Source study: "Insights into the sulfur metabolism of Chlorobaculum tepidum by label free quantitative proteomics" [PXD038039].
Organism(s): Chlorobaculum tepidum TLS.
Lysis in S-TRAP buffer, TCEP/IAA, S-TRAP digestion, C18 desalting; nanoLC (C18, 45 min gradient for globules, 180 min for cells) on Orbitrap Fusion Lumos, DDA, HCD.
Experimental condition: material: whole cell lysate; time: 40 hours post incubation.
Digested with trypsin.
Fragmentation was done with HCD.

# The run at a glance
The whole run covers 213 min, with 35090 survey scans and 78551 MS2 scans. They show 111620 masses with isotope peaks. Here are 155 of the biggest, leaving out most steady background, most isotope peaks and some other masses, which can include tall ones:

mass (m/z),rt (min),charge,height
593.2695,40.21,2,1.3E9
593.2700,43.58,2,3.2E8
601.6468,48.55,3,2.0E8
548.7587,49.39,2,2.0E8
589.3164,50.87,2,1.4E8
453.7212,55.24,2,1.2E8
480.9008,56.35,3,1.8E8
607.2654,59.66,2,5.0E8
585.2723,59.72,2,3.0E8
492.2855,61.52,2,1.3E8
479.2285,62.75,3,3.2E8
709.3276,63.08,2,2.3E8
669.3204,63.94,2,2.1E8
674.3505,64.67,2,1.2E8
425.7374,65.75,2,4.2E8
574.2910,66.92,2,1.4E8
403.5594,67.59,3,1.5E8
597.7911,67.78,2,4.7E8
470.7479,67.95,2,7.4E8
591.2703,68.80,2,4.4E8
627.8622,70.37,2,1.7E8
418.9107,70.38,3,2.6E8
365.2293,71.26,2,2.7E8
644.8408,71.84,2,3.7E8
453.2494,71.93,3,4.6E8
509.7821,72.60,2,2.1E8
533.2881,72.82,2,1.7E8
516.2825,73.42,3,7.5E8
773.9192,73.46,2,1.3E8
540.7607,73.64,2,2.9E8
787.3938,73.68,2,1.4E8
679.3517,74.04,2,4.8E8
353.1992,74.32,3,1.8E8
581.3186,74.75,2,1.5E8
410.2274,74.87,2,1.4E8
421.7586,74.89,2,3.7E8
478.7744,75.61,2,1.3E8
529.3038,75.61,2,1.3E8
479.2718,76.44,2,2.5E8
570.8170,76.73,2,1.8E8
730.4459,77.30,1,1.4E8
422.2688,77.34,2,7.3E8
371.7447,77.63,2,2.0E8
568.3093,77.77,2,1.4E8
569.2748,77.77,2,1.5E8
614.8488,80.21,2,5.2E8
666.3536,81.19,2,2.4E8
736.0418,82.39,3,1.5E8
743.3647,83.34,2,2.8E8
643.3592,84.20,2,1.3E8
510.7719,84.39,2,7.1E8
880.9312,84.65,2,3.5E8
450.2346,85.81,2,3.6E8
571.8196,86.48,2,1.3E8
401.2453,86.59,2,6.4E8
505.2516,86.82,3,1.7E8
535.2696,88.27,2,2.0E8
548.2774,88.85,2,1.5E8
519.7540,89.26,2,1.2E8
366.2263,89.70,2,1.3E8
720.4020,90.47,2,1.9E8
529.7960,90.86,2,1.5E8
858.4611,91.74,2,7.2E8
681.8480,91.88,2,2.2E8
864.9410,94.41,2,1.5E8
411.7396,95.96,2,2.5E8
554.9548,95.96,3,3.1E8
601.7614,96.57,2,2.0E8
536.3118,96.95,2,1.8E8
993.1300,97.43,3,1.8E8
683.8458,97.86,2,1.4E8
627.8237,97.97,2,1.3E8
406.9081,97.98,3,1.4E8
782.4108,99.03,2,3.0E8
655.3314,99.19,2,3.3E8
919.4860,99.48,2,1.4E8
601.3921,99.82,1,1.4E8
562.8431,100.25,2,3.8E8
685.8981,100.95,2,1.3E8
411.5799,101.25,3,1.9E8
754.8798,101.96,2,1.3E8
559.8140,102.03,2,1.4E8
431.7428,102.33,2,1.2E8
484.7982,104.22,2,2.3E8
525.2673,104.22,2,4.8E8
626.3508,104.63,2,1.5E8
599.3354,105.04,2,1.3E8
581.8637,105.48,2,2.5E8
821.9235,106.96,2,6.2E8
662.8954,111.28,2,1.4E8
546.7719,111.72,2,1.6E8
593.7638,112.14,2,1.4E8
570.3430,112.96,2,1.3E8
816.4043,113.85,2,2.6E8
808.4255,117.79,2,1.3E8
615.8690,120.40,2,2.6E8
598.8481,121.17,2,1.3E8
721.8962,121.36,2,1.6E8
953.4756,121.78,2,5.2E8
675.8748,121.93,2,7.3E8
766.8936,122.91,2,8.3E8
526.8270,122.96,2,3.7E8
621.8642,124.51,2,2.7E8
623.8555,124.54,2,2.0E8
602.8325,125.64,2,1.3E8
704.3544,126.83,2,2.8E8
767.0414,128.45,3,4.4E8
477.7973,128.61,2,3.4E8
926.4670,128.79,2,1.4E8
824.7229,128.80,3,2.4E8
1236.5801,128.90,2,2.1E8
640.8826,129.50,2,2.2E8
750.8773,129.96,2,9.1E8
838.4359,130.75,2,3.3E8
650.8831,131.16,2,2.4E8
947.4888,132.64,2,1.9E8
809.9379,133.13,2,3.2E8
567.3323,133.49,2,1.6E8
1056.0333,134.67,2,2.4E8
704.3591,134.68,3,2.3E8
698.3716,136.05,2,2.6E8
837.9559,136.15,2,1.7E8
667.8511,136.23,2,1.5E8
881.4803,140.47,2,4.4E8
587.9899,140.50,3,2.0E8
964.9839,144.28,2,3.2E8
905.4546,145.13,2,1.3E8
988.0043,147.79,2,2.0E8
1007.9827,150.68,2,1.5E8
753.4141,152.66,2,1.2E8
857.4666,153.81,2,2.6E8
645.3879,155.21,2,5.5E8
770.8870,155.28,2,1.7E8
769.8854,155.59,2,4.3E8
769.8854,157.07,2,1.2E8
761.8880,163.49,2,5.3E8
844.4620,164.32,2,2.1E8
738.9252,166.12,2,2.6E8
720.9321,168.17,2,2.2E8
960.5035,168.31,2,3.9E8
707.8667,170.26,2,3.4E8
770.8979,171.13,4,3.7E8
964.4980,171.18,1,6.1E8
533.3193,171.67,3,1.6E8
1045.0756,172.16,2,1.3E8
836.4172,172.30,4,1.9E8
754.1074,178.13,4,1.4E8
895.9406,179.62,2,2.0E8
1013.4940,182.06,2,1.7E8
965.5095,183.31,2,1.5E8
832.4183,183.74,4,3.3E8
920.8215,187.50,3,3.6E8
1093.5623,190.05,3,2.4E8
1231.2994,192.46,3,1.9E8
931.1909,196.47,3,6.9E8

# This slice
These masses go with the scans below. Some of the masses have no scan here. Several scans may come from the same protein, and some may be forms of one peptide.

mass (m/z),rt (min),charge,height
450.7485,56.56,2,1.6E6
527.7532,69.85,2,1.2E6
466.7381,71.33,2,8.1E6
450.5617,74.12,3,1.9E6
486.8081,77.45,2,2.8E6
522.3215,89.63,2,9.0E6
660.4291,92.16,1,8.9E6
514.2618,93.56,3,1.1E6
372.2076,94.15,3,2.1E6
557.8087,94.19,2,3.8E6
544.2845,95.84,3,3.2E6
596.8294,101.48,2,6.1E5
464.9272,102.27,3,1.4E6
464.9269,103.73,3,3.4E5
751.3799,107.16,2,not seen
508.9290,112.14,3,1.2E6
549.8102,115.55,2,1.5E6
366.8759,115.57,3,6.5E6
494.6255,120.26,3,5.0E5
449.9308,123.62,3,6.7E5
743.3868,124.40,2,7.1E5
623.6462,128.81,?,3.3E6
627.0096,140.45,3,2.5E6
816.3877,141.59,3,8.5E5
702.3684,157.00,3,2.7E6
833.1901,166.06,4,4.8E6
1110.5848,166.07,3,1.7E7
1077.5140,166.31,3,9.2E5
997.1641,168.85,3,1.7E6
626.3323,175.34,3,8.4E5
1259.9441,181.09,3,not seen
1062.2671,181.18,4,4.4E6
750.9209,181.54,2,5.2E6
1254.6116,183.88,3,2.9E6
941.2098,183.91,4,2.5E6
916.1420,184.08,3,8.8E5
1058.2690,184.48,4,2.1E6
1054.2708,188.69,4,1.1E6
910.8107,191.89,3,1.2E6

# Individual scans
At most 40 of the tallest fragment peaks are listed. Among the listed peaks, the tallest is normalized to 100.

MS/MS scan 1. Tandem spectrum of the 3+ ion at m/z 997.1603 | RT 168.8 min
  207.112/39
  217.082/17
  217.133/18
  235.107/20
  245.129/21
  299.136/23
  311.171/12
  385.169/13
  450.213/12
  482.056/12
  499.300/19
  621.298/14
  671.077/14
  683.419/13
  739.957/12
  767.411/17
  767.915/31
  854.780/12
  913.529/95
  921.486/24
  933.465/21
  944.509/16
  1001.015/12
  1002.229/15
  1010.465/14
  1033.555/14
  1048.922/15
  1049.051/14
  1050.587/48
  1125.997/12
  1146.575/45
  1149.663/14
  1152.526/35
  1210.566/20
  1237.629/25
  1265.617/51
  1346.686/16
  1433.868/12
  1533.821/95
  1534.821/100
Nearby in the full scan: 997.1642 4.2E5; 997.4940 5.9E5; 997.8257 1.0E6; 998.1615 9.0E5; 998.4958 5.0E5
Peptide matches:
1. SFDSELDVFSAGTVPASEVHPLAVQVMR at M+1 0.60
2. other 0.40
Labelled peaks: 207.112 = a2; 235.107 = b2; 385.169 = int(PASE); 621.298 = int(PASEVH); 767.411 = y14++; 767.915 = y14++ isotope; 913.529 = y8; 1033.555 = y9-NH3; 1050.587 = y9; 1149.663 = y10; 1533.821 = y14; 1534.821 = y14 isotope

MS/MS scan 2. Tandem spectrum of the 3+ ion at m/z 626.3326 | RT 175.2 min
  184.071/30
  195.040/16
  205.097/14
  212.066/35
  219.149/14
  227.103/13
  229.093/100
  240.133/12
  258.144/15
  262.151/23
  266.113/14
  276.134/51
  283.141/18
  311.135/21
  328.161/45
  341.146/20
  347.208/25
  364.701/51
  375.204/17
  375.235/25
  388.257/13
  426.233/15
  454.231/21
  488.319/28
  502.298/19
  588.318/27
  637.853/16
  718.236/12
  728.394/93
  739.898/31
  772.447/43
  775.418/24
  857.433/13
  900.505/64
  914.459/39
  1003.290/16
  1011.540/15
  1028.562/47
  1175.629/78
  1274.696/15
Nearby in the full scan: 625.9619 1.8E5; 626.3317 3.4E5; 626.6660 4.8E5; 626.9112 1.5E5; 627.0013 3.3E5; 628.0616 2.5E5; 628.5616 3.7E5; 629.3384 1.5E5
Peptide matches:
1. NNVAGFVFQQFHLLSR 0.99
Labelled peaks: 205.097 = int(GF); 212.066 = b2-NH3; 229.093 = b2; 262.151 = y2; 276.134 = int(FQ); 311.135 = b3-NH3; 328.161 = b3; 375.204 = int(VFQ); 375.235 = y3; 488.319 = y4; 588.318 = y9++; 637.853 = y10++; 739.898 = y12++; 772.447 = y6; 775.418 = y13++; 900.505 = y7; 1011.540 = y8-NH3; 1028.562 = y8; 1175.629 = y9; 1274.696 = y10

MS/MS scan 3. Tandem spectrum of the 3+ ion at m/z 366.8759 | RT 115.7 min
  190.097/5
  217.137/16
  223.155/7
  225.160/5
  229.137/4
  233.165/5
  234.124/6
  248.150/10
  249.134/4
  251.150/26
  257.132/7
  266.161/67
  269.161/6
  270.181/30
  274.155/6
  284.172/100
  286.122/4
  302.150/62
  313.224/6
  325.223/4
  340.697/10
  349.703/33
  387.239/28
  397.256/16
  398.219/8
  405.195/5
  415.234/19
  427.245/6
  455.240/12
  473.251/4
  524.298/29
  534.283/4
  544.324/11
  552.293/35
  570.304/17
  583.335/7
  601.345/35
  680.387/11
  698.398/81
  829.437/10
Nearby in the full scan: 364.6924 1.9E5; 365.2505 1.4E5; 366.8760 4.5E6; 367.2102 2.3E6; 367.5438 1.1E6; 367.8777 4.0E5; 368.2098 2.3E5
Peptide matches:
1. VGIMPGFIHK 0.99
Labelled peaks: 223.155 = int(IH-CO); 251.150 = int(IH); 266.161 = y2-H2O; 270.181 = b3; 284.172 = y2; 286.122 = int(MPG); 302.150 = int(PGF); 349.703 = y6++; 397.256 = y3; 398.219 = int(FIH); 415.234 = int(PGFI); 455.240 = int(GFIH); 544.324 = y4; 552.293 = int(PGFIH); 601.345 = y5; 698.398 = y6; 829.437 = y7

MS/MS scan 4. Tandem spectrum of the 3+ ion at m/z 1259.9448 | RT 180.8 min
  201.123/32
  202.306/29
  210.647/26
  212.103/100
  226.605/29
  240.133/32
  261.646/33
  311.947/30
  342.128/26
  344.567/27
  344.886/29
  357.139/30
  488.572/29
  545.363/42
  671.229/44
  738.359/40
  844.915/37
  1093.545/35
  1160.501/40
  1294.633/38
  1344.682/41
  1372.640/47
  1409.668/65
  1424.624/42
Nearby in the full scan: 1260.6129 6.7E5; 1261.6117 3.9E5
Peptide matches:
1. SIGVAEM(ox)DGHFVISFLEAPNPAANASM(ox)EEWTLALK 0.60
2. other 0.40
Labelled peaks: 201.123 = b2; 240.133 = b3-H2O; 545.363 = y5; 1160.501 = b11; 1294.633 = y11; 1344.682 = y12-CH4SO

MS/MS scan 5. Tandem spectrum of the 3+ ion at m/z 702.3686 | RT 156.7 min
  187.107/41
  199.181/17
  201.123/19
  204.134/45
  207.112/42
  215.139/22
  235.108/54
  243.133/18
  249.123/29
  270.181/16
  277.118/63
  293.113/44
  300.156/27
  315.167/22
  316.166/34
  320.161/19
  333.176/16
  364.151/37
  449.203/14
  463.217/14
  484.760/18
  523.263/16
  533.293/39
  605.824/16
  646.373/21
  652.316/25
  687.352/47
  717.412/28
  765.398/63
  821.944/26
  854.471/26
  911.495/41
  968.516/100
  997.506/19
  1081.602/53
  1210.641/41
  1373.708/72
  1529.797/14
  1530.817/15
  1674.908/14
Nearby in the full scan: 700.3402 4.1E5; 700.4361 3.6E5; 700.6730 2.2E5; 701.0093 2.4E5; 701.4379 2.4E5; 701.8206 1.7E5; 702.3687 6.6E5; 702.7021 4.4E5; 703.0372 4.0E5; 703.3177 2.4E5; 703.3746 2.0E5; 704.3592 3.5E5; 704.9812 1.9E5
Peptide matches:
1. VSFELGVYELGGHAISLEGK 0.99
Labelled peaks: 187.107 = b2; 201.123 = int(IS); 204.134 = y2; 207.112 = int(SF-CO); 215.139 = int(EL-CO); 235.108 = int(SF); 243.133 = int(EL); 249.123 = int(FE-CO); 270.181 = int(LGV); 277.118 = int(FE); 293.113 = int(YE); 300.156 = int(ELG); 315.167 = y3-H2O; 316.166 = b3-H2O; 320.161 = int(GVY); 333.176 = y3; 364.151 = int(SFE); 449.203 = int(GVYE); 463.217 = b4; 484.760 = y10++; 533.293 = y5; 605.824 = y12++; 646.373 = y6; 687.352 = y13++; 717.412 = y7; 765.398 = y15++; 821.944 = y16++; 854.471 = y8; 911.495 = y9; 968.516 = y10; 1081.602 = y11; 1210.641 = y12; 1373.708 = y13; 1529.797 = y15

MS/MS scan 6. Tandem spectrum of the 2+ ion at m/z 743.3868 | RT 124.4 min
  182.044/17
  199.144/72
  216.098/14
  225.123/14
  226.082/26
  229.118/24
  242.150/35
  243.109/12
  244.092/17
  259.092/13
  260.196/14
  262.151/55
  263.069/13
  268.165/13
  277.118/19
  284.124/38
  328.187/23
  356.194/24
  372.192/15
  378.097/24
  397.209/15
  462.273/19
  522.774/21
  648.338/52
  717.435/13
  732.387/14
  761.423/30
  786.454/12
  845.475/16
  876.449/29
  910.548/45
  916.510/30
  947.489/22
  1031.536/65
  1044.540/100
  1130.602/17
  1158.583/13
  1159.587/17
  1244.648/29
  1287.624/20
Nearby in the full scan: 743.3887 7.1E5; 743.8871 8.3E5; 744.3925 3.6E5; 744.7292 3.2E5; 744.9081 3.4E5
Peptide matches:
1. VVENPADIGEAMLK 0.99
Labelled peaks: 199.144 = b2; 260.196 = y2; 284.124 = int(PAD); 328.187 = b3; 397.209 = int(PADI); 462.273 = y4; 522.774 = y10++; 648.338 = y6; 761.423 = y7; 876.449 = y8; 947.489 = y9; 1044.540 = y10; 1158.583 = y11; 1159.587 = y11 isotope; 1287.624 = y12
Likely interfering peptide: IQNVNAIEILDSR (2+, m/z 742.91): 242.150 = b2; 262.151 = y2; 356.194 = b3; 732.387 = y6; 845.475 = y7; 916.510 = y8

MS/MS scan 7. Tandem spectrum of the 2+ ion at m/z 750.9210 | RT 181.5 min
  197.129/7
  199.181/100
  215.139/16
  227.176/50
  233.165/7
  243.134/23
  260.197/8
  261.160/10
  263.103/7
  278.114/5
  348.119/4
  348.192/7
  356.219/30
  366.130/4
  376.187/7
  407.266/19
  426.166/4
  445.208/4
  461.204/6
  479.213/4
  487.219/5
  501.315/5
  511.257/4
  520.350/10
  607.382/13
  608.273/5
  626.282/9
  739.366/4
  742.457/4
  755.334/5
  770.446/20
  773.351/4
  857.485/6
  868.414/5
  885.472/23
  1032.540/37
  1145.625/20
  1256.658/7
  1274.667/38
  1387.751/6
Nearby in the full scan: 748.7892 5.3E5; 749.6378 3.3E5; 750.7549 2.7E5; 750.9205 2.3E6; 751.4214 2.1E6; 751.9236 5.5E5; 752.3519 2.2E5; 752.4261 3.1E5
Peptide matches:
1. IIELFDYSLFIK 0.99
Labelled peaks: 199.181 = a2; 215.139 = int(IE-CO); 227.176 = b2; 233.165 = int(LF-CO); 243.134 = int(IE); 260.197 = y2; 261.160 = int(LF); 263.103 = int(FD); 348.119 = int(DYS-H2O); 348.192 = int(SLF); 356.219 = b3; 366.130 = int(DYS); 376.187 = int(LFD); 407.266 = y3; 426.166 = int(FDY); 479.213 = int(DYSL); 511.257 = int(YSLF); 520.350 = y4; 607.382 = y5; 770.446 = y6; 885.472 = y7; 1032.540 = y8; 1145.625 = y9; 1256.658 = y10-H2O; 1274.667 = y10; 1387.751 = y11

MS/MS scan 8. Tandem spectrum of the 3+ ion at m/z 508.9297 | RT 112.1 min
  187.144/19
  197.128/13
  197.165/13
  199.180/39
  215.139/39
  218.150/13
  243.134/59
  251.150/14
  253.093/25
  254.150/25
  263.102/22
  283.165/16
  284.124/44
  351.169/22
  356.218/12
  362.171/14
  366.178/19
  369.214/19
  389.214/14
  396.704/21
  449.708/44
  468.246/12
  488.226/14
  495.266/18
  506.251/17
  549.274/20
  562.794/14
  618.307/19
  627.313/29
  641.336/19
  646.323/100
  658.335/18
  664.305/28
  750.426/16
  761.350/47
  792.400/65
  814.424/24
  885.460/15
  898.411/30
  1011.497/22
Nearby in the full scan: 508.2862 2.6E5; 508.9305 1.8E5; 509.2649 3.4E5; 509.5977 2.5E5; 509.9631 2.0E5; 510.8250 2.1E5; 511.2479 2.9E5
Peptide matches:
1. GTIEILHDPMEAAK 0.99
Labelled peaks: 218.150 = y2; 254.150 = b3-H2O; 356.218 = int(IEI); 366.178 = int(LHD); 449.708 = y8++; 506.251 = y9++; 549.274 = y5; 562.794 = y10++; 618.307 = y11-H2O++; 627.313 = y11++; 646.323 = y6; 761.350 = y7; 898.411 = y8; 1011.497 = y9
Likely interfering peptide: KLPADIAGVVAHGM(ox)K (3+, m/z 508.29): 351.169 = y3; 488.226 = y4; 658.335 = y6; 814.424 = y8; 885.460 = y9

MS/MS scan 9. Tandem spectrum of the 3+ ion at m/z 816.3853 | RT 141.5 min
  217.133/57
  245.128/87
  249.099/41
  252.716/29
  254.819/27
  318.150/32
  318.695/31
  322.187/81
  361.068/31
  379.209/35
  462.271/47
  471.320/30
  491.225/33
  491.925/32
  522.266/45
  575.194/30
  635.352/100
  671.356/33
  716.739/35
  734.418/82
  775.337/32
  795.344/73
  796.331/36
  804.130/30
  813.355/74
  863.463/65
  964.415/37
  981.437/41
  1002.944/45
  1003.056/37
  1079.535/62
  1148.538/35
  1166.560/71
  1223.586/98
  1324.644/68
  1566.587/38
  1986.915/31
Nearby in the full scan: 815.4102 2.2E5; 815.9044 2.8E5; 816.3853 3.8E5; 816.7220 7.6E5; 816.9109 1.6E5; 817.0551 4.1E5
Peptide matches:
1. QHIGFDDPAAATGSSEEVLAEFR 0.99
Labelled peaks: 249.099 = b2-NH3; 322.187 = y2; 379.209 = b3; 491.225 = b9++; 522.266 = y4; 635.352 = y5; 734.418 = y6; 795.344 = b7-H2O; 796.331 = b7-NH3; 813.355 = b7; 863.463 = y7; 964.415 = b9-NH3; 981.437 = b9; 1079.535 = y9; 1166.560 = y10; 1223.586 = y11; 1324.644 = y12

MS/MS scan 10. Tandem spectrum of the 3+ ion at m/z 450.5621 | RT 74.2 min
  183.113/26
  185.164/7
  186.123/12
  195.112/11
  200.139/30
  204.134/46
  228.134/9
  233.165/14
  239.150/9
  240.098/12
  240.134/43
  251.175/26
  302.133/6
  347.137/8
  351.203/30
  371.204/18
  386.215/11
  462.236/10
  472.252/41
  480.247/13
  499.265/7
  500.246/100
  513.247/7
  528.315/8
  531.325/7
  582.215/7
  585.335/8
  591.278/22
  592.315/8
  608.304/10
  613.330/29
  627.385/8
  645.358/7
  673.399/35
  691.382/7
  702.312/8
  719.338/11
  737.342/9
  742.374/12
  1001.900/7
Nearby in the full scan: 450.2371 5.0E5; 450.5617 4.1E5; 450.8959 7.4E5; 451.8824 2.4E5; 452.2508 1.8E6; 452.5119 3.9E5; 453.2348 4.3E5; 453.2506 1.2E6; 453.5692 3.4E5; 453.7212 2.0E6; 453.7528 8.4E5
Peptide matches:
1. VRDEIEQEFGK 0.99
Labelled peaks: 186.123 = y2-H2O; 204.134 = y2; 239.150 = b2-NH3; 351.203 = y3; 371.204 = b3; 462.236 = y4-H2O; 472.252 = a4; 480.247 = y4; 500.246 = b4; 585.335 = a5; 591.278 = y5-NH3; 608.304 = y5; 613.330 = b5; 719.338 = y6-H2O; 737.342 = y6; 742.374 = b6

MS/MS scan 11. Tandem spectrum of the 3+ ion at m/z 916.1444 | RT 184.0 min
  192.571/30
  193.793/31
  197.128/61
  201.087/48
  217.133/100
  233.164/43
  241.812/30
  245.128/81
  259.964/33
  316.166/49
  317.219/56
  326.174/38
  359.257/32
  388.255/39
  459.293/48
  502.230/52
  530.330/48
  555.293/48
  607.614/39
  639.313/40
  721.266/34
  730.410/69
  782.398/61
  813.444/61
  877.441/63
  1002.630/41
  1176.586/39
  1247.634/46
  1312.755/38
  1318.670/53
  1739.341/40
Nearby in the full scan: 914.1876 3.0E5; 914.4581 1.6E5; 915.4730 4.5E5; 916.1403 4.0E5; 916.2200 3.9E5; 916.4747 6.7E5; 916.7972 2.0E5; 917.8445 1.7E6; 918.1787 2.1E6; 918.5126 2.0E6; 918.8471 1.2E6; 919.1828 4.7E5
Peptide matches:
1. AEANATVIFVPAPFAADAIM(ox)EAAAAGLK 0.90
Labelled peaks: 201.087 = b2; 316.166 = int(APF); 317.219 = y3; 388.255 = y4; 459.293 = y5; 502.230 = int(PFAAD); 530.330 = y6; 555.293 = int(PAPFAA); 639.313 = b7-H2O; 730.410 = y8; 813.444 = y9-CH4SO; 877.441 = y9; 1176.586 = y12; 1247.634 = y13; 1318.670 = y14

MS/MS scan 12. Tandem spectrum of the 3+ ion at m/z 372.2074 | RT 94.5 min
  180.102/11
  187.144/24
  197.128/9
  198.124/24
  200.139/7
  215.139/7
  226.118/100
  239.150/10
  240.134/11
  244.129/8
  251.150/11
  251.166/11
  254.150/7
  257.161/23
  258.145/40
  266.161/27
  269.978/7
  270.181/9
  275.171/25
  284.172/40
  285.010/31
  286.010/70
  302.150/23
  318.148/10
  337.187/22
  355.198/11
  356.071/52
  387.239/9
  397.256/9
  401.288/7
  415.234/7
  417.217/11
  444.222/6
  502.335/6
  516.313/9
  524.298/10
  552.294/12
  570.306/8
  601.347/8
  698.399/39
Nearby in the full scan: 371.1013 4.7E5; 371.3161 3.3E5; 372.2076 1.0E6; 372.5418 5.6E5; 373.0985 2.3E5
Against scan 3, the neutral mass is about 15.99 Da heavier. Shared peaks include that scan's b3, y2, y3, y5 and y6.
Peptide matches:
1. VGIM(ox)PGFIHK 0.90
Labelled peaks: 266.161 = y2-H2O; 270.181 = b3; 284.172 = y2; 397.256 = y3; 417.217 = b4; 601.347 = y5; 698.399 = y6

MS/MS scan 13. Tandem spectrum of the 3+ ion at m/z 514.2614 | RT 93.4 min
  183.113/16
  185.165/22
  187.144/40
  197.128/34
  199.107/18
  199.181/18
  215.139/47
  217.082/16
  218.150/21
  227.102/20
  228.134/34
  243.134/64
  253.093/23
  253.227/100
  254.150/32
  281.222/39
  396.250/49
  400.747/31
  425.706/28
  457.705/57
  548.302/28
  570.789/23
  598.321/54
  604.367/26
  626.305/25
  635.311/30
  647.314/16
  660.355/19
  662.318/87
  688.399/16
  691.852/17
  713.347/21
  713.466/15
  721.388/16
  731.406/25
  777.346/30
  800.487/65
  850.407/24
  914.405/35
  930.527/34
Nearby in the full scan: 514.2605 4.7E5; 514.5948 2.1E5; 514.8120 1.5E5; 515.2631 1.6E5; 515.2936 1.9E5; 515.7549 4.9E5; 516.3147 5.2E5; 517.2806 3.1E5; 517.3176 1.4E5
Relative to scan 8, the neutral mass is about 16.00 Da heavier. The peaks in common include scan 8's y2. Shifted by that mass, divided by the ion's charge: scan 8's y6 to 662.318, y7 to 777.346, y8 to 914.405, y8++ to 457.705, y10++ to 570.789.
Peptide matches:
1. GTIEILHDPM(ox)EAAK 0.99
Labelled peaks: 218.150 = y2; 254.150 = b3-H2O; 425.706 = y8-CH4SO++; 457.705 = y8++; 570.789 = y10++; 598.321 = y6-CH4SO; 626.305 = y11-H2O++; 635.311 = y11++; 662.318 = y6; 691.852 = y12++; 713.347 = y7-CH4SO; 777.346 = y7; 850.407 = y8-CH4SO; 914.405 = y8

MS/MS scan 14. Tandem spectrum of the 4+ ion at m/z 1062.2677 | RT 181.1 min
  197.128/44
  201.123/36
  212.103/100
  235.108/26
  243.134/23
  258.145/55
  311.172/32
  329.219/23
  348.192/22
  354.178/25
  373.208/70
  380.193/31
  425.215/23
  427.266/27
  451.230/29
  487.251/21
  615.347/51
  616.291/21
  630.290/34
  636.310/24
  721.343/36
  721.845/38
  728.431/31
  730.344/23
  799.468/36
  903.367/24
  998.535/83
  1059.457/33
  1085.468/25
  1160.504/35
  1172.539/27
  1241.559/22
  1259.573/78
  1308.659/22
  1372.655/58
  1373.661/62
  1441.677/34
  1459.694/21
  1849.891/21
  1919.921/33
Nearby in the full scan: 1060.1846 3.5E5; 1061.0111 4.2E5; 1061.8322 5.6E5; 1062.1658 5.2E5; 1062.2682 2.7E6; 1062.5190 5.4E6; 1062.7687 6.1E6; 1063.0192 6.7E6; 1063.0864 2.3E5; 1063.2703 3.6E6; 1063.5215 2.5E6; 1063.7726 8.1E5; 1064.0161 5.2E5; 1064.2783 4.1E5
Peptide matches:
1. SIGVAEM(ox)DGHFVISFLEAPNPAANASM(ox)EEWTLALKNPVSA 0.90
Labelled peaks: 197.128 = int(PV); 201.123 = b2; 212.103 = int(PN); 235.108 = int(SF); 243.134 = int(LE); 258.145 = b3; 311.172 = int(NPV); 348.192 = int(ISF); 354.178 = int(NPAA); 373.208 = y4; 380.193 = int(APNP); 425.215 = int(PAANA); 427.266 = int(ALKN); 451.230 = int(PNPAA); 487.251 = y5; 615.347 = y6; 630.290 = b12++; 721.343 = b14-H2O++; 721.845 = b14-H2O++ isotope; 728.431 = y7; 730.344 = b14++; 799.468 = y8; 1160.504 = b11; 1241.559 = b12-H2O; 1259.573 = b12; 1308.659 = b13-CH4SO; 1372.655 = b13; 1373.661 = b13 isotope; 1441.677 = b14-H2O; 1459.694 = b14; 1919.921 = b18

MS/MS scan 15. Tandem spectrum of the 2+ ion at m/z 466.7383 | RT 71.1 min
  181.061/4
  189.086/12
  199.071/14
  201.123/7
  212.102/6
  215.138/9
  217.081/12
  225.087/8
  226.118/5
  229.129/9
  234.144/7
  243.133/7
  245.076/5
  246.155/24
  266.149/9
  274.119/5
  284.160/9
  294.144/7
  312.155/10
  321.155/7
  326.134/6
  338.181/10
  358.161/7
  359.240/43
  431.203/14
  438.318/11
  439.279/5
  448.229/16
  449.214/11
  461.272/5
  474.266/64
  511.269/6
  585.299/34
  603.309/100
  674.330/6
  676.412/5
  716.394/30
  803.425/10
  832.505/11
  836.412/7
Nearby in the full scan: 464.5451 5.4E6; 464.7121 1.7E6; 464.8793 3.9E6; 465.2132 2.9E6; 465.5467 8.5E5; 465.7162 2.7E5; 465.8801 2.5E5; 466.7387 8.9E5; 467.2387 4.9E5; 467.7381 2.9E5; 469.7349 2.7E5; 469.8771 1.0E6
Peptide matches:
1. ESIEDIAR 0.99
Labelled peaks: 189.086 = a2; 199.071 = b2-H2O; 201.123 = int(SI); 215.138 = int(IE-CO); 217.081 = b2; 229.129 = y2-NH3; 243.133 = int(IE); 245.076 = int(ED); 246.155 = y2; 312.155 = b3-H2O; 358.161 = int(IED); 359.240 = y3; 474.266 = y4; 585.299 = y5-H2O; 603.309 = y5; 716.394 = y6; 803.425 = y7

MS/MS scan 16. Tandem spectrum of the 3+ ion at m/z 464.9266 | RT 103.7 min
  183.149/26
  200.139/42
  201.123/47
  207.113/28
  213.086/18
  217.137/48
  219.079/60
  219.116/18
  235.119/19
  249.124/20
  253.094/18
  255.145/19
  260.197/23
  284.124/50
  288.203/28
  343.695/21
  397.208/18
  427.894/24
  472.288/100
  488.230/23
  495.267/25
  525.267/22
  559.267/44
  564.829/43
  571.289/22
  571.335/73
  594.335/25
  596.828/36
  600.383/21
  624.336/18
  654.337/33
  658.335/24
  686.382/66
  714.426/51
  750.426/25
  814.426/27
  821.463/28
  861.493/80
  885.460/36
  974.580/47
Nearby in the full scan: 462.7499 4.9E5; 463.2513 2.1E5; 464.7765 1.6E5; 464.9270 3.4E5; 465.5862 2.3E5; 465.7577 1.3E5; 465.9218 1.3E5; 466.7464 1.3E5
Peptide matches:
1. TVAM(ox)IFNKPSLR 0.99
Labelled peaks: 201.123 = b2; 288.203 = y2; 472.288 = y4; 564.829 = y10-CH4SO++; 596.828 = y10++; 600.383 = y5; 714.426 = y6; 861.493 = y7; 974.580 = y8
Likely interfering peptide: LPADIAGVVAHGM(ox)K (3+, m/z 465.59): 397.208 = b4; 488.230 = y4; 559.267 = y5; 658.335 = y6; 814.426 = y8; 885.460 = y9

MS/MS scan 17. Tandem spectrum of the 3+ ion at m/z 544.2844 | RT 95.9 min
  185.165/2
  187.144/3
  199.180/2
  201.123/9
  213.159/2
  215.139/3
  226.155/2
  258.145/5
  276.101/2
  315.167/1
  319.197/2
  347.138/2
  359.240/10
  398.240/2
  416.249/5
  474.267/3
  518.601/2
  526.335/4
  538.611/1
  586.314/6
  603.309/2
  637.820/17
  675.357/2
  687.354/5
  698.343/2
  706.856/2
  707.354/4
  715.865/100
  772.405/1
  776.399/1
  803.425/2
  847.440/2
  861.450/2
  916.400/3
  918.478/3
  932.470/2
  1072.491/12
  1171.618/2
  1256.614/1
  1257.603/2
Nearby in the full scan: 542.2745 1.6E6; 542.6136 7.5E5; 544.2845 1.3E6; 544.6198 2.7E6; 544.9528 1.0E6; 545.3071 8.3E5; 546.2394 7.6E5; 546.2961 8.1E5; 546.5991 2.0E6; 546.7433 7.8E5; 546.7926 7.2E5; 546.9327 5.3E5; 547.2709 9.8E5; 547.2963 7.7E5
Against scan 15, this peptide measures about 698.37 Da heavier. Recurring here: that scan's y3, y4, y5 and y7.
Peptide matches:
1. SIGVGERESIEDIAR 0.99
Labelled peaks: 201.123 = b2; 258.145 = b3; 359.240 = y3; 474.267 = y4; 538.611 = prec-NH3+++; 603.309 = y5; 637.820 = y11++; 687.354 = y12++; 706.856 = y13-H2O++; 707.354 = y13-NH3++; 715.865 = y13++; 772.405 = y14++; 803.425 = y7; 932.470 = y8; 1256.614 = y11-H2O; 1257.603 = y11-NH3
Likely interfering peptide: M(ox)QAIPGVAATHYISR (3+, m/z 544.28): 276.101 = b2; 347.138 = b3; 675.357 = y5; 776.399 = y6; 847.440 = y7; 918.478 = y8; 1171.618 = y11

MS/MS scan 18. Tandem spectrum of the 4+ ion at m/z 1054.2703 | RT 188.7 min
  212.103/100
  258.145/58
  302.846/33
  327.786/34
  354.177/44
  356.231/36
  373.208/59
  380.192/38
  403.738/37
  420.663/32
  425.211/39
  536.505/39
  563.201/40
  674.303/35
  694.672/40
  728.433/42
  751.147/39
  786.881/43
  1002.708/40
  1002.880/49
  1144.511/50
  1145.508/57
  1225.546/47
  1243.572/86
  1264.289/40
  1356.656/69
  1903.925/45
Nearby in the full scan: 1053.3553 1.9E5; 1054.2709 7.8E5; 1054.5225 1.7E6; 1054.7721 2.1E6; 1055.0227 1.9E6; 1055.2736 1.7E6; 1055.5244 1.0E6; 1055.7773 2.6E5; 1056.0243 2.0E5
Compared with scan 14, the neutral mass is about 31.99 Da lighter. The peaks in common include scan 14's b3, y4 and y7.
Peptide matches:
1. SIGVAEMDGHFVISFLEAPNPAANASMEEWTLALKNPVSA 0.60
2. other 0.40
Labelled peaks: 258.145 = b3; 354.177 = int(NPAA); 356.231 = int(LKN); 373.208 = y4; 380.192 = int(APNP); 425.211 = int(PAANA); 728.433 = y7; 786.881 = b15-H2O++; 1144.511 = b11; 1145.508 = b11 isotope; 1243.572 = b12; 1356.656 = b13; 1903.925 = b18

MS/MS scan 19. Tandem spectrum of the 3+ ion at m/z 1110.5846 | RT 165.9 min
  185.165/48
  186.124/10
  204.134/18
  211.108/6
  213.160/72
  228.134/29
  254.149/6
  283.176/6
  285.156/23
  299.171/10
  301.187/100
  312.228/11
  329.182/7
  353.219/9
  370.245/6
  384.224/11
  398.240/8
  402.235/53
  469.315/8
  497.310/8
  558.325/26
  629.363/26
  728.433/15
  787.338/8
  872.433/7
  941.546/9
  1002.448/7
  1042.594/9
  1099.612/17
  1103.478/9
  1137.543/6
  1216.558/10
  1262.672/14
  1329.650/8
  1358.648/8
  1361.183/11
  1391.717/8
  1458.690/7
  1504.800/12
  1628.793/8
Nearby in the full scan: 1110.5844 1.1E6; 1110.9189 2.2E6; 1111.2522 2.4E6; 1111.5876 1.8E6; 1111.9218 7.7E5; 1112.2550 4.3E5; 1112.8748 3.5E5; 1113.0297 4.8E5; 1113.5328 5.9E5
Peptide matches:
1. LVVQGITGGEGTFHTSQILEYGTNVVAGVTPGK 0.90
Labelled peaks: 185.165 = a2; 186.124 = y2-H2O; 204.134 = y2; 213.160 = b2; 228.134 = int(VQ); 283.176 = y3-H2O; 285.156 = int(VQG); 299.171 = int(QGI); 301.187 = y3; 312.228 = b3; 329.182 = int(SQI); 384.224 = y4-H2O; 398.240 = int(VQGI); 402.235 = y4; 469.315 = a5; 497.310 = b5; 558.325 = y6; 629.363 = y7; 728.433 = y8; 941.546 = y10; 1042.594 = y11; 1099.612 = y12; 1262.672 = y13; 1391.717 = y14; 1504.800 = y15

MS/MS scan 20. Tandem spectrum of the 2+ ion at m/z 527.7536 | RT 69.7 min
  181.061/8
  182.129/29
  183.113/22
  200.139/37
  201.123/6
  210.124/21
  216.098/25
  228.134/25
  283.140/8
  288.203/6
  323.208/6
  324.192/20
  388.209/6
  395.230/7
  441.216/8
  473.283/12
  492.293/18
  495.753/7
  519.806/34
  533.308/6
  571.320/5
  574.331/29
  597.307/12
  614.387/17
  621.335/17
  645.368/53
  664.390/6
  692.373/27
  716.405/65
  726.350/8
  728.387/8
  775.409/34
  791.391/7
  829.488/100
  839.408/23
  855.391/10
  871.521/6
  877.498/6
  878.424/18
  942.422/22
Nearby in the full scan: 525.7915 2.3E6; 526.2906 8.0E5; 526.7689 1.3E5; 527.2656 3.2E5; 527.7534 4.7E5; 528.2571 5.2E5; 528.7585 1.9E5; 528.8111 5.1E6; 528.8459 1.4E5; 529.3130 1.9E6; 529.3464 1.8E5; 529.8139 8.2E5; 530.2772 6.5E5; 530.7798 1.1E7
Peptide matches:
1. SQM(ox)AEGFLR 0.90
Labelled peaks: 216.098 = b2; 288.203 = y2; 492.293 = y4; 495.753 = prec-CH4SO++; 621.335 = y5; 692.373 = y6; 775.409 = y7-CH4SO; 839.408 = y7

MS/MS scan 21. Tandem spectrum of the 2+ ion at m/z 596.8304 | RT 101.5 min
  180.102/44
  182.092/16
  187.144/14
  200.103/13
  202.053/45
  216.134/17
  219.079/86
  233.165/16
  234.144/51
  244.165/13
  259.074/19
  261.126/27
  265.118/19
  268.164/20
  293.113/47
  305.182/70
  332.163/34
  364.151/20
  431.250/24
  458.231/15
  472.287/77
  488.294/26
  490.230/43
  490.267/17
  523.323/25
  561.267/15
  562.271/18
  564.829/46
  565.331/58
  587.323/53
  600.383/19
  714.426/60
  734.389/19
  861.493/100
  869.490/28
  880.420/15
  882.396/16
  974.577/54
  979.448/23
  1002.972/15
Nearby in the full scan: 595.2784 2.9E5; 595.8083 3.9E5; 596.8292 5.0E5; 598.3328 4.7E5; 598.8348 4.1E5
Relative to scan 16, the neutral mass is about 200.11 Da lighter. Recurring here: scan 16's y4, y5, y6, y7 and y8.
Peptide matches:
1. AM(ox)IFNKPSLR 0.99
Labelled peaks: 219.079 = b2; 268.164 = b3-CH4SO; 332.163 = b3; 431.250 = y7++; 472.287 = y4; 564.829 = prec-CH4SO++; 565.331 = prec-CH4SO++ isotope; 600.383 = y5; 714.426 = y6; 861.493 = y7; 974.577 = y8

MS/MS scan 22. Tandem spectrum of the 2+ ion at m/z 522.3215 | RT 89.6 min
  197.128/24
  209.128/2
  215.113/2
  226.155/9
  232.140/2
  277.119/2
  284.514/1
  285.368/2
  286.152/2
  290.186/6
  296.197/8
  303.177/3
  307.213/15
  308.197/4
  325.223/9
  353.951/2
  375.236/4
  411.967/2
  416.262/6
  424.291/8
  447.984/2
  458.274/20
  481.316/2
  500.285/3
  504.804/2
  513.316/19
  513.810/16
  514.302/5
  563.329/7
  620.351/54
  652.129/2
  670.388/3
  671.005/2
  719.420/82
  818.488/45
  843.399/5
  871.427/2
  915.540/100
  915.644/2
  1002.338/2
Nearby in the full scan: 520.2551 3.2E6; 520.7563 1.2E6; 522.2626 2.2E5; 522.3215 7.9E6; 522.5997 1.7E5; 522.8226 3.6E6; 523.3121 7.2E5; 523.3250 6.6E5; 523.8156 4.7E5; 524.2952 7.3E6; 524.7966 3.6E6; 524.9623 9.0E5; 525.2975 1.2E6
Peptide matches:
1. KPVVGFIAGR 0.99
Labelled peaks: 197.128 = int(PV); 209.128 = b2-NH3; 215.113 = y2-NH3; 226.155 = b2; 232.140 = y2; 286.152 = y3-NH3; 296.197 = int(PVV); 303.177 = y3; 307.213 = b3-H2O; 308.197 = b3-NH3; 325.223 = b3; 416.262 = y4; 424.291 = b4; 458.274 = y9++; 481.316 = b5; 500.285 = int(PVVGF); 513.316 = prec-H2O++; 513.810 = prec-NH3++; 563.329 = y5; 620.351 = y6; 719.420 = y7; 818.488 = y8; 915.540 = y9

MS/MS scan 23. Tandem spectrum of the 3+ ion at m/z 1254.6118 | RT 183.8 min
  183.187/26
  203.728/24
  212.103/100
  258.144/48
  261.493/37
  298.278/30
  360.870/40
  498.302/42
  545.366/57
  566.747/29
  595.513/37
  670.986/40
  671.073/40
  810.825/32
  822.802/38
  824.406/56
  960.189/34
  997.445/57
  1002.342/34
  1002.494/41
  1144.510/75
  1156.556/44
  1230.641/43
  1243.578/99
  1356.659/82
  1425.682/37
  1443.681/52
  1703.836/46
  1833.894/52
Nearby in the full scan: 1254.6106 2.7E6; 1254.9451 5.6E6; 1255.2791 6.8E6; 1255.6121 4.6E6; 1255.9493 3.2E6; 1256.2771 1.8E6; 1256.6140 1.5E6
Peptide matches:
1. SIGVAEMDGHFVISFLEAPNPAANASM(ox)EEWTLALK 0.90
Labelled peaks: 212.103 = int(PN); 258.144 = b3; 545.366 = y5; 824.406 = y15++; 997.445 = b10; 1144.510 = b11; 1230.641 = y11-CH4SO; 1243.578 = b12; 1356.659 = b13; 1425.682 = b14-H2O; 1443.681 = b14; 1703.836 = b16

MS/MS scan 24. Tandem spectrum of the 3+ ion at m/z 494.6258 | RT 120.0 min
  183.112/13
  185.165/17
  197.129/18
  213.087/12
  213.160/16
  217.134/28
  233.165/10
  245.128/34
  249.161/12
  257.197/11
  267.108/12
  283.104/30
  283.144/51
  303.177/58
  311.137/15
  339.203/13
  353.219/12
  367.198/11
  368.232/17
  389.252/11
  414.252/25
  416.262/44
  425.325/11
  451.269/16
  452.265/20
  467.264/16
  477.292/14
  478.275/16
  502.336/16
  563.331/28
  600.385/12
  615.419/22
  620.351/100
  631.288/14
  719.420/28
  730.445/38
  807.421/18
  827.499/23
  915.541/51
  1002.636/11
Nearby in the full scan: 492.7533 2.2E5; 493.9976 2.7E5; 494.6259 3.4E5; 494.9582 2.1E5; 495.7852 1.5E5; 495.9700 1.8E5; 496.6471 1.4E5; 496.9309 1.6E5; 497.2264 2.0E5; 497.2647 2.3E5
Relative to scan 22, this peptide measures about 438.23 Da heavier. Recurring here: that scan's y3, y4, y5, y6, y7 and y9.
Peptide matches:
1. YFKKPVVGFIAGR 0.99
Labelled peaks: 197.129 = int(PV); 257.197 = int(KK); 283.144 = a2; 303.177 = y3; 311.137 = b2; 353.219 = int(PVVG); 416.262 = y4; 451.269 = b8-H2O++; 563.331 = y5; 620.351 = y6; 719.420 = y7; 915.541 = y9

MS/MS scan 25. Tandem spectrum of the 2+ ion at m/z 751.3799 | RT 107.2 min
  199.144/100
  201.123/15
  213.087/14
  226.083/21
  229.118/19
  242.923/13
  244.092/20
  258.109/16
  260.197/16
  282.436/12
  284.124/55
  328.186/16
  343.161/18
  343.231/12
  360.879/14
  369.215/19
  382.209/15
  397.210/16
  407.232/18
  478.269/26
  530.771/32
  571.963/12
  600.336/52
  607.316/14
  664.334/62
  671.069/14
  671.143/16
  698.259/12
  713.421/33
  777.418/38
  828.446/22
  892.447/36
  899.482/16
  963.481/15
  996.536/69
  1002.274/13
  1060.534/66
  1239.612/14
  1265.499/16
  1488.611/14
Relative to scan 6, the neutral mass is about 15.99 Da heavier. Recurring here: scan 6's b2, b3 and y2. Moved by the same mass: that scan's y4 to 478.269, y6 to 664.334, y7 to 777.418, y8 to 892.447, y9 to 963.481.
Peptide matches:
1. VVENPADIGEAM(ox)LK 0.99
Labelled peaks: 199.144 = b2; 201.123 = int(VE-CO); 226.083 = int(EN-H2O); 229.118 = int(VE); 244.092 = int(EN); 258.109 = int(GEA); 260.197 = y2; 284.124 = int(PAD); 328.186 = b3; 343.161 = int(VEN); 343.231 = y3-CH4SO; 397.210 = int(PADI); 407.232 = y3; 478.269 = y4; 530.771 = y10++; 600.336 = y6-CH4SO; 607.316 = y5; 664.334 = y6; 713.421 = y7-CH4SO; 777.418 = y7; 828.446 = y8-CH4SO; 892.447 = y8; 899.482 = y9-CH4SO; 963.481 = y9; 996.536 = y10-CH4SO; 1060.534 = y10

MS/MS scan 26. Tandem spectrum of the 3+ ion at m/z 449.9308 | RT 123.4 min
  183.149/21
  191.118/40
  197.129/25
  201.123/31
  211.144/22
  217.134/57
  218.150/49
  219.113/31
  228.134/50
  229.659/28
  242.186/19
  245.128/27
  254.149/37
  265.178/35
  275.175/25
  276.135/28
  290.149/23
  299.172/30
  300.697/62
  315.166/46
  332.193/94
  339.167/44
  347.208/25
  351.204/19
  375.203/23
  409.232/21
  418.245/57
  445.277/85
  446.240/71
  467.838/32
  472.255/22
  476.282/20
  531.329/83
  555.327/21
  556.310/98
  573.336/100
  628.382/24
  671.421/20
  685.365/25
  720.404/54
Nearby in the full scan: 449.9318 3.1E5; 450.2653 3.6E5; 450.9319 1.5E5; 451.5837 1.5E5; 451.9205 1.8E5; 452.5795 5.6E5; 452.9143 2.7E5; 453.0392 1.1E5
Peptide matches:
1. LKAFAPFQINAK 0.99
Labelled peaks: 191.118 = int(AF-CO); 201.123 = y2-NH3; 217.134 = int(PF-CO); 218.150 = y2; 219.113 = int(AF); 228.134 = int(IN); 242.186 = b2; 245.128 = int(PF); 276.135 = int(FQ); 290.149 = int(AFA); 299.172 = int(INA); 315.166 = y3-NH3; 332.193 = y3; 347.208 = int(KAF); 409.232 = y7++; 418.245 = int(KAFA); 445.277 = y4; 531.329 = b5; 556.310 = y5-NH3; 573.336 = y5; 628.382 = b6; 720.404 = y6

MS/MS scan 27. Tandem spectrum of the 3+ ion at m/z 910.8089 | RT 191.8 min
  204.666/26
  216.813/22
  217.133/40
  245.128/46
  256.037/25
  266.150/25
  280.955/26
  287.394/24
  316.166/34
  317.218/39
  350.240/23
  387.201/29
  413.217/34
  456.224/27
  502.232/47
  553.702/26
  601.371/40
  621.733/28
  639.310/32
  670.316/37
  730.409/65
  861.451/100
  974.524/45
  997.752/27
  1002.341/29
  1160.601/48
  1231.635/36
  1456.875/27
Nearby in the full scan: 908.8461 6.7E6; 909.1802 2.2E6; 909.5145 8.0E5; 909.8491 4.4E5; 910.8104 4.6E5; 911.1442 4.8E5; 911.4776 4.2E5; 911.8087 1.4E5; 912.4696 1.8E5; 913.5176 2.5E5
Against scan 11, this peptide measures about 16.01 Da lighter. The peaks in common include that scan's y3 and y8. Shifted by that mass: that scan's y9 to 861.451, y12 to 1160.601, y13 to 1231.635.
Peptide matches:
1. AEANATVIFVPAPFAADAIMEAAAAGLK 0.90
Labelled peaks: 217.133 = int(PF-CO); 245.128 = int(PF); 266.150 = int(PAP); 316.166 = int(APF); 317.218 = y3; 387.201 = int(APFA); 413.217 = int(PAPF); 502.232 = int(PFAAD); 601.371 = y7; 639.310 = b7-H2O; 730.409 = y8; 861.451 = y9; 974.524 = y10; 1160.601 = y12; 1231.635 = y13

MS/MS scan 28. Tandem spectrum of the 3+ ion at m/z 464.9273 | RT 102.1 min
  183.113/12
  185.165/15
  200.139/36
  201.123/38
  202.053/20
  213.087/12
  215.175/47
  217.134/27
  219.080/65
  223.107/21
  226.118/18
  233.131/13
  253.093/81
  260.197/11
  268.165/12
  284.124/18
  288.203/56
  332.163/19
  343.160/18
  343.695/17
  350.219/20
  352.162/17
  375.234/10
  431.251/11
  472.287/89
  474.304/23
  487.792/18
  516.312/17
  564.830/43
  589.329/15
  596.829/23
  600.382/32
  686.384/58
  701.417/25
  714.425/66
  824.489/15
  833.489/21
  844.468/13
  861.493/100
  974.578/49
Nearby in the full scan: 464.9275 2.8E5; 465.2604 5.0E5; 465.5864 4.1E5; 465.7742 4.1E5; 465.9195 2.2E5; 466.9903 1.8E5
Same precursor as scan 16, but 2 min earlier. The peaks in common include scan 16's b2, y2, y4, y5, y6, y7, y8 and y10++.
Peptide matches:
1. TVAM(ox)IFNKPSLR 0.99
Labelled peaks: 183.113 = b2-H2O; 201.123 = b2; 219.080 = int(AM(ox)); 288.203 = y2; 332.163 = int(AM(ox)I); 375.234 = y3; 431.251 = y7++; 472.287 = y4; 487.792 = y8++; 564.830 = y10-CH4SO++; 596.829 = y10++; 600.382 = y5; 714.425 = y6; 844.468 = y7-NH3; 861.493 = y7; 974.578 = y8

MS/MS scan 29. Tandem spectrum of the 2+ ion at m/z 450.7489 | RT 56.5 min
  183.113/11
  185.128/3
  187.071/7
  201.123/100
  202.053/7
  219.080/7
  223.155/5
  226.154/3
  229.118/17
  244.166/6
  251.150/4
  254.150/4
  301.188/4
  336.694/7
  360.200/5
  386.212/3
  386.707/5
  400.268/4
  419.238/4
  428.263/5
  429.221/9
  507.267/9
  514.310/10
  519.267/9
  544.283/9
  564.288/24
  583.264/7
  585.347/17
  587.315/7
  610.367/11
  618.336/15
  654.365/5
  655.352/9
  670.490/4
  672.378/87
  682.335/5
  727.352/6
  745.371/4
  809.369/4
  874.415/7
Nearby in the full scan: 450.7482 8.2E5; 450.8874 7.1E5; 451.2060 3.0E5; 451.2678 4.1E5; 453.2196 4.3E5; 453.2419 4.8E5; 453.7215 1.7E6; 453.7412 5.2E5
Peptide matches:
1. DLSANRPK 0.99
Labelled peaks: 201.123 = a2; 226.154 = y2-H2O; 229.118 = b2; 244.166 = y2; 336.694 = y6++; 400.268 = y3; 429.221 = int(SANR); 514.310 = y4; 585.347 = y5; 654.365 = y6-H2O; 655.352 = y6-NH3; 672.378 = y6

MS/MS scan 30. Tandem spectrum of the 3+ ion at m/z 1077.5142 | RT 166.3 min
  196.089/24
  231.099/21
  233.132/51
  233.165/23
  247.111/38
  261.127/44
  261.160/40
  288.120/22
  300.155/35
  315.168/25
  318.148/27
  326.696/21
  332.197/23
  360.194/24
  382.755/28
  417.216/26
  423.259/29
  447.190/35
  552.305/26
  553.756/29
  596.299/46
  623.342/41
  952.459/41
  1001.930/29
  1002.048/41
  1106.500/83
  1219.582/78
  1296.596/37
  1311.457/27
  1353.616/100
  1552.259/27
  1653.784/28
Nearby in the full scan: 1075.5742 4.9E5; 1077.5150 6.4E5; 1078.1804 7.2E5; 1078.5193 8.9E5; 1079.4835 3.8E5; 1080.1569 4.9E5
Peptide matches:
1. LFAKDDETEGLVM(ox)IGEIGGSAEEEAAEYIK 0.90
Labelled peaks: 231.099 = int(ET); 233.132 = int(M(ox)I-CO); 233.165 = a2; 247.111 = int(VM(ox)); 261.127 = int(M(ox)I); 261.160 = b2; 288.120 = int(TEG); 300.155 = int(EGL); 315.168 = int(AKD); 318.148 = int(M(ox)IG); 332.197 = b3; 360.194 = int(LVM(ox)); 417.216 = int(GLVM(ox)); 423.259 = y3; 447.190 = int(M(ox)IGE); 552.305 = y4; 553.756 = b10++; 623.342 = y5; 952.459 = y8; 1106.500 = b10; 1219.582 = b11; 1296.596 = y12; 1353.616 = y13

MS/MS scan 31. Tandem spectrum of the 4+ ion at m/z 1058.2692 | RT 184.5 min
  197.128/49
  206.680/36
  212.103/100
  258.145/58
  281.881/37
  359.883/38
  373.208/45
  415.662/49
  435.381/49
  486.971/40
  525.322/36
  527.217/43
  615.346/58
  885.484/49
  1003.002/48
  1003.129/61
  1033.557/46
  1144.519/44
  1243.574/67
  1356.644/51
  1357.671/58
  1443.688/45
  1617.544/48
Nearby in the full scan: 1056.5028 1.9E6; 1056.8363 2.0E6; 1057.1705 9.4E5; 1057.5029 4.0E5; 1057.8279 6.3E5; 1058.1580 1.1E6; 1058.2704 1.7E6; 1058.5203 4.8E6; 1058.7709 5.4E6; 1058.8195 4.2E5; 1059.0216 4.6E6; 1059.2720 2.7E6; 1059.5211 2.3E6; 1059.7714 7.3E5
Relative to scan 14, the neutral mass is about 15.99 Da lighter. Recurring here: scan 14's b3, y4 and y6. Moved by the same mass: that scan's b11 to 1144.519, b12 to 1243.574, b13 to 1356.644, b14 to 1443.688.
Peptide matches:
1. SIGVAEMDGHFVISFLEAPNPAANASM(ox)EEWTLALKNPVSA 0.60
2. other 0.40
Labelled peaks: 258.145 = b3; 373.208 = y4; 615.346 = y6; 1144.519 = b11; 1243.574 = b12; 1356.644 = b13; 1443.688 = b14

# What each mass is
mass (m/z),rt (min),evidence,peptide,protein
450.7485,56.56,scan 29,DLSANRPK,arsC
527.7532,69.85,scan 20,SQM(ox)AEGFLR,arsC
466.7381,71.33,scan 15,ESIEDIAR,argF
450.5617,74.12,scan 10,VRDEIEQEFGK,arsC
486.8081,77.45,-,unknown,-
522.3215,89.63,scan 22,KPVVGFIAGR,sucD
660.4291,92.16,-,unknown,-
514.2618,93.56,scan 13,GTIEILHDPM(ox)EAAK,argF
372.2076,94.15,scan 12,VGIM(ox)PGFIHK,sucD
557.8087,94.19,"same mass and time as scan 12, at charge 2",VGIM(ox)PGFIHK,sucD
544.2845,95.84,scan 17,SIGVGERESIEDIAR,argF
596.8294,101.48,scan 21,AM(ox)IFNKPSLR,argF
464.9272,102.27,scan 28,TVAM(ox)IFNKPSLR,argF
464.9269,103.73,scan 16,TVAM(ox)IFNKPSLR,argF
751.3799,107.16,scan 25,VVENPADIGEAM(ox)LK,sucD
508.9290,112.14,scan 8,GTIEILHDPMEAAK,argF
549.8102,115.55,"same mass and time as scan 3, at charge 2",VGIMPGFIHK,sucD
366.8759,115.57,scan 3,VGIMPGFIHK,sucD
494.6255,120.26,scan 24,YFKKPVVGFIAGR,sucD
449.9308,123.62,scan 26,LKAFAPFQINAK,argF
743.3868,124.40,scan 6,VVENPADIGEAMLK,sucD
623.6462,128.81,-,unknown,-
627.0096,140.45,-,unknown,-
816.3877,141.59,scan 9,QHIGFDDPAAATGSSEEVLAEFR,arsC
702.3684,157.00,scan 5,VSFELGVYELGGHAISLEGK,argF
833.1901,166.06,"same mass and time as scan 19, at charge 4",LVVQGITGGEGTFHTSQILEYGTNVVAGVTPGK,sucD
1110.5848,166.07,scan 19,LVVQGITGGEGTFHTSQILEYGTNVVAGVTPGK,sucD
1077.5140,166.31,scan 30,LFAKDDETEGLVM(ox)IGEIGGSAEEEAAEYIK,sucD
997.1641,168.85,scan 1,SFDSELDVFSAGTVPASEVHPLAVQVMR at M+1 (uncertain),"arsC, if the peptide is right"
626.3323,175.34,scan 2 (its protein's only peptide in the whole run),NNVAGFVFQQFHLLSR,macB (rests on one peptide)
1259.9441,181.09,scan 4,SIGVAEM(ox)DGHFVISFLEAPNPAANASM(ox)EEWTLALK (uncertain),"Uncharacterized protein (Q8KAM5), if the peptide is right"
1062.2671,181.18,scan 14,SIGVAEM(ox)DGHFVISFLEAPNPAANASM(ox)EEWTLALKNPVSA,Uncharacterized protein (Q8KAM5)
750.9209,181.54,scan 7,IIELFDYSLFIK,argF
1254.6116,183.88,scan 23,SIGVAEMDGHFVISFLEAPNPAANASM(ox)EEWTLALK,Uncharacterized protein (Q8KAM5)
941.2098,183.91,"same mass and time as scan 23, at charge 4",SIGVAEMDGHFVISFLEAPNPAANASM(ox)EEWTLALK,Uncharacterized protein (Q8KAM5)
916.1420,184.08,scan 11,AEANATVIFVPAPFAADAIM(ox)EAAAAGLK,sucD
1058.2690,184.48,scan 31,SIGVAEMDGHFVISFLEAPNPAANASM(ox)EEWTLALKNPVSA (uncertain),"Uncharacterized protein (Q8KAM5), if the peptide is right"
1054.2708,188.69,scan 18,SIGVAEMDGHFVISFLEAPNPAANASMEEWTLALKNPVSA (uncertain),"Uncharacterized protein (Q8KAM5), if the peptide is right"
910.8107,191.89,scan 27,AEANATVIFVPAPFAADAIMEAAAAGLK,sucD

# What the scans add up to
- Scans 3, 6, 11, 12, 19, 22, 24, 25, 27 and 30: 7 peptides of Succinate--CoA ligase [ADP-forming] subunit alpha (sucD, Q8KFQ3). These scans cover residues 11-43, 73-100, 144-153, 203-232, 234-246 and 282-295 of its 300 residues.
- Scans 5, 7, 8, 13, 15, 16, 17, 21, 26 and 28: 8 peptides of Ornithine carbamoyltransferase (argF, Q8KDE2). These scans cover residues 26-37, 56-67, 70-104, 214-227 and 250-261 of its 338 residues.
- Scans 9, 10, 20 and 29: 4 peptides of Arsenate reductase (arsC, Q8KBQ9). These scans cover residues 16-24, 57-64, 99-121 and 123-133 of its 144 residues. Scan 1 may belong here too.
- Scans 14 and 23: 2 peptides of Uncharacterized protein (CT2131, Q8KAM5). These scans cover residues 109-148 of its 148 residues. Scans 4, 18 and 31 may belong here too.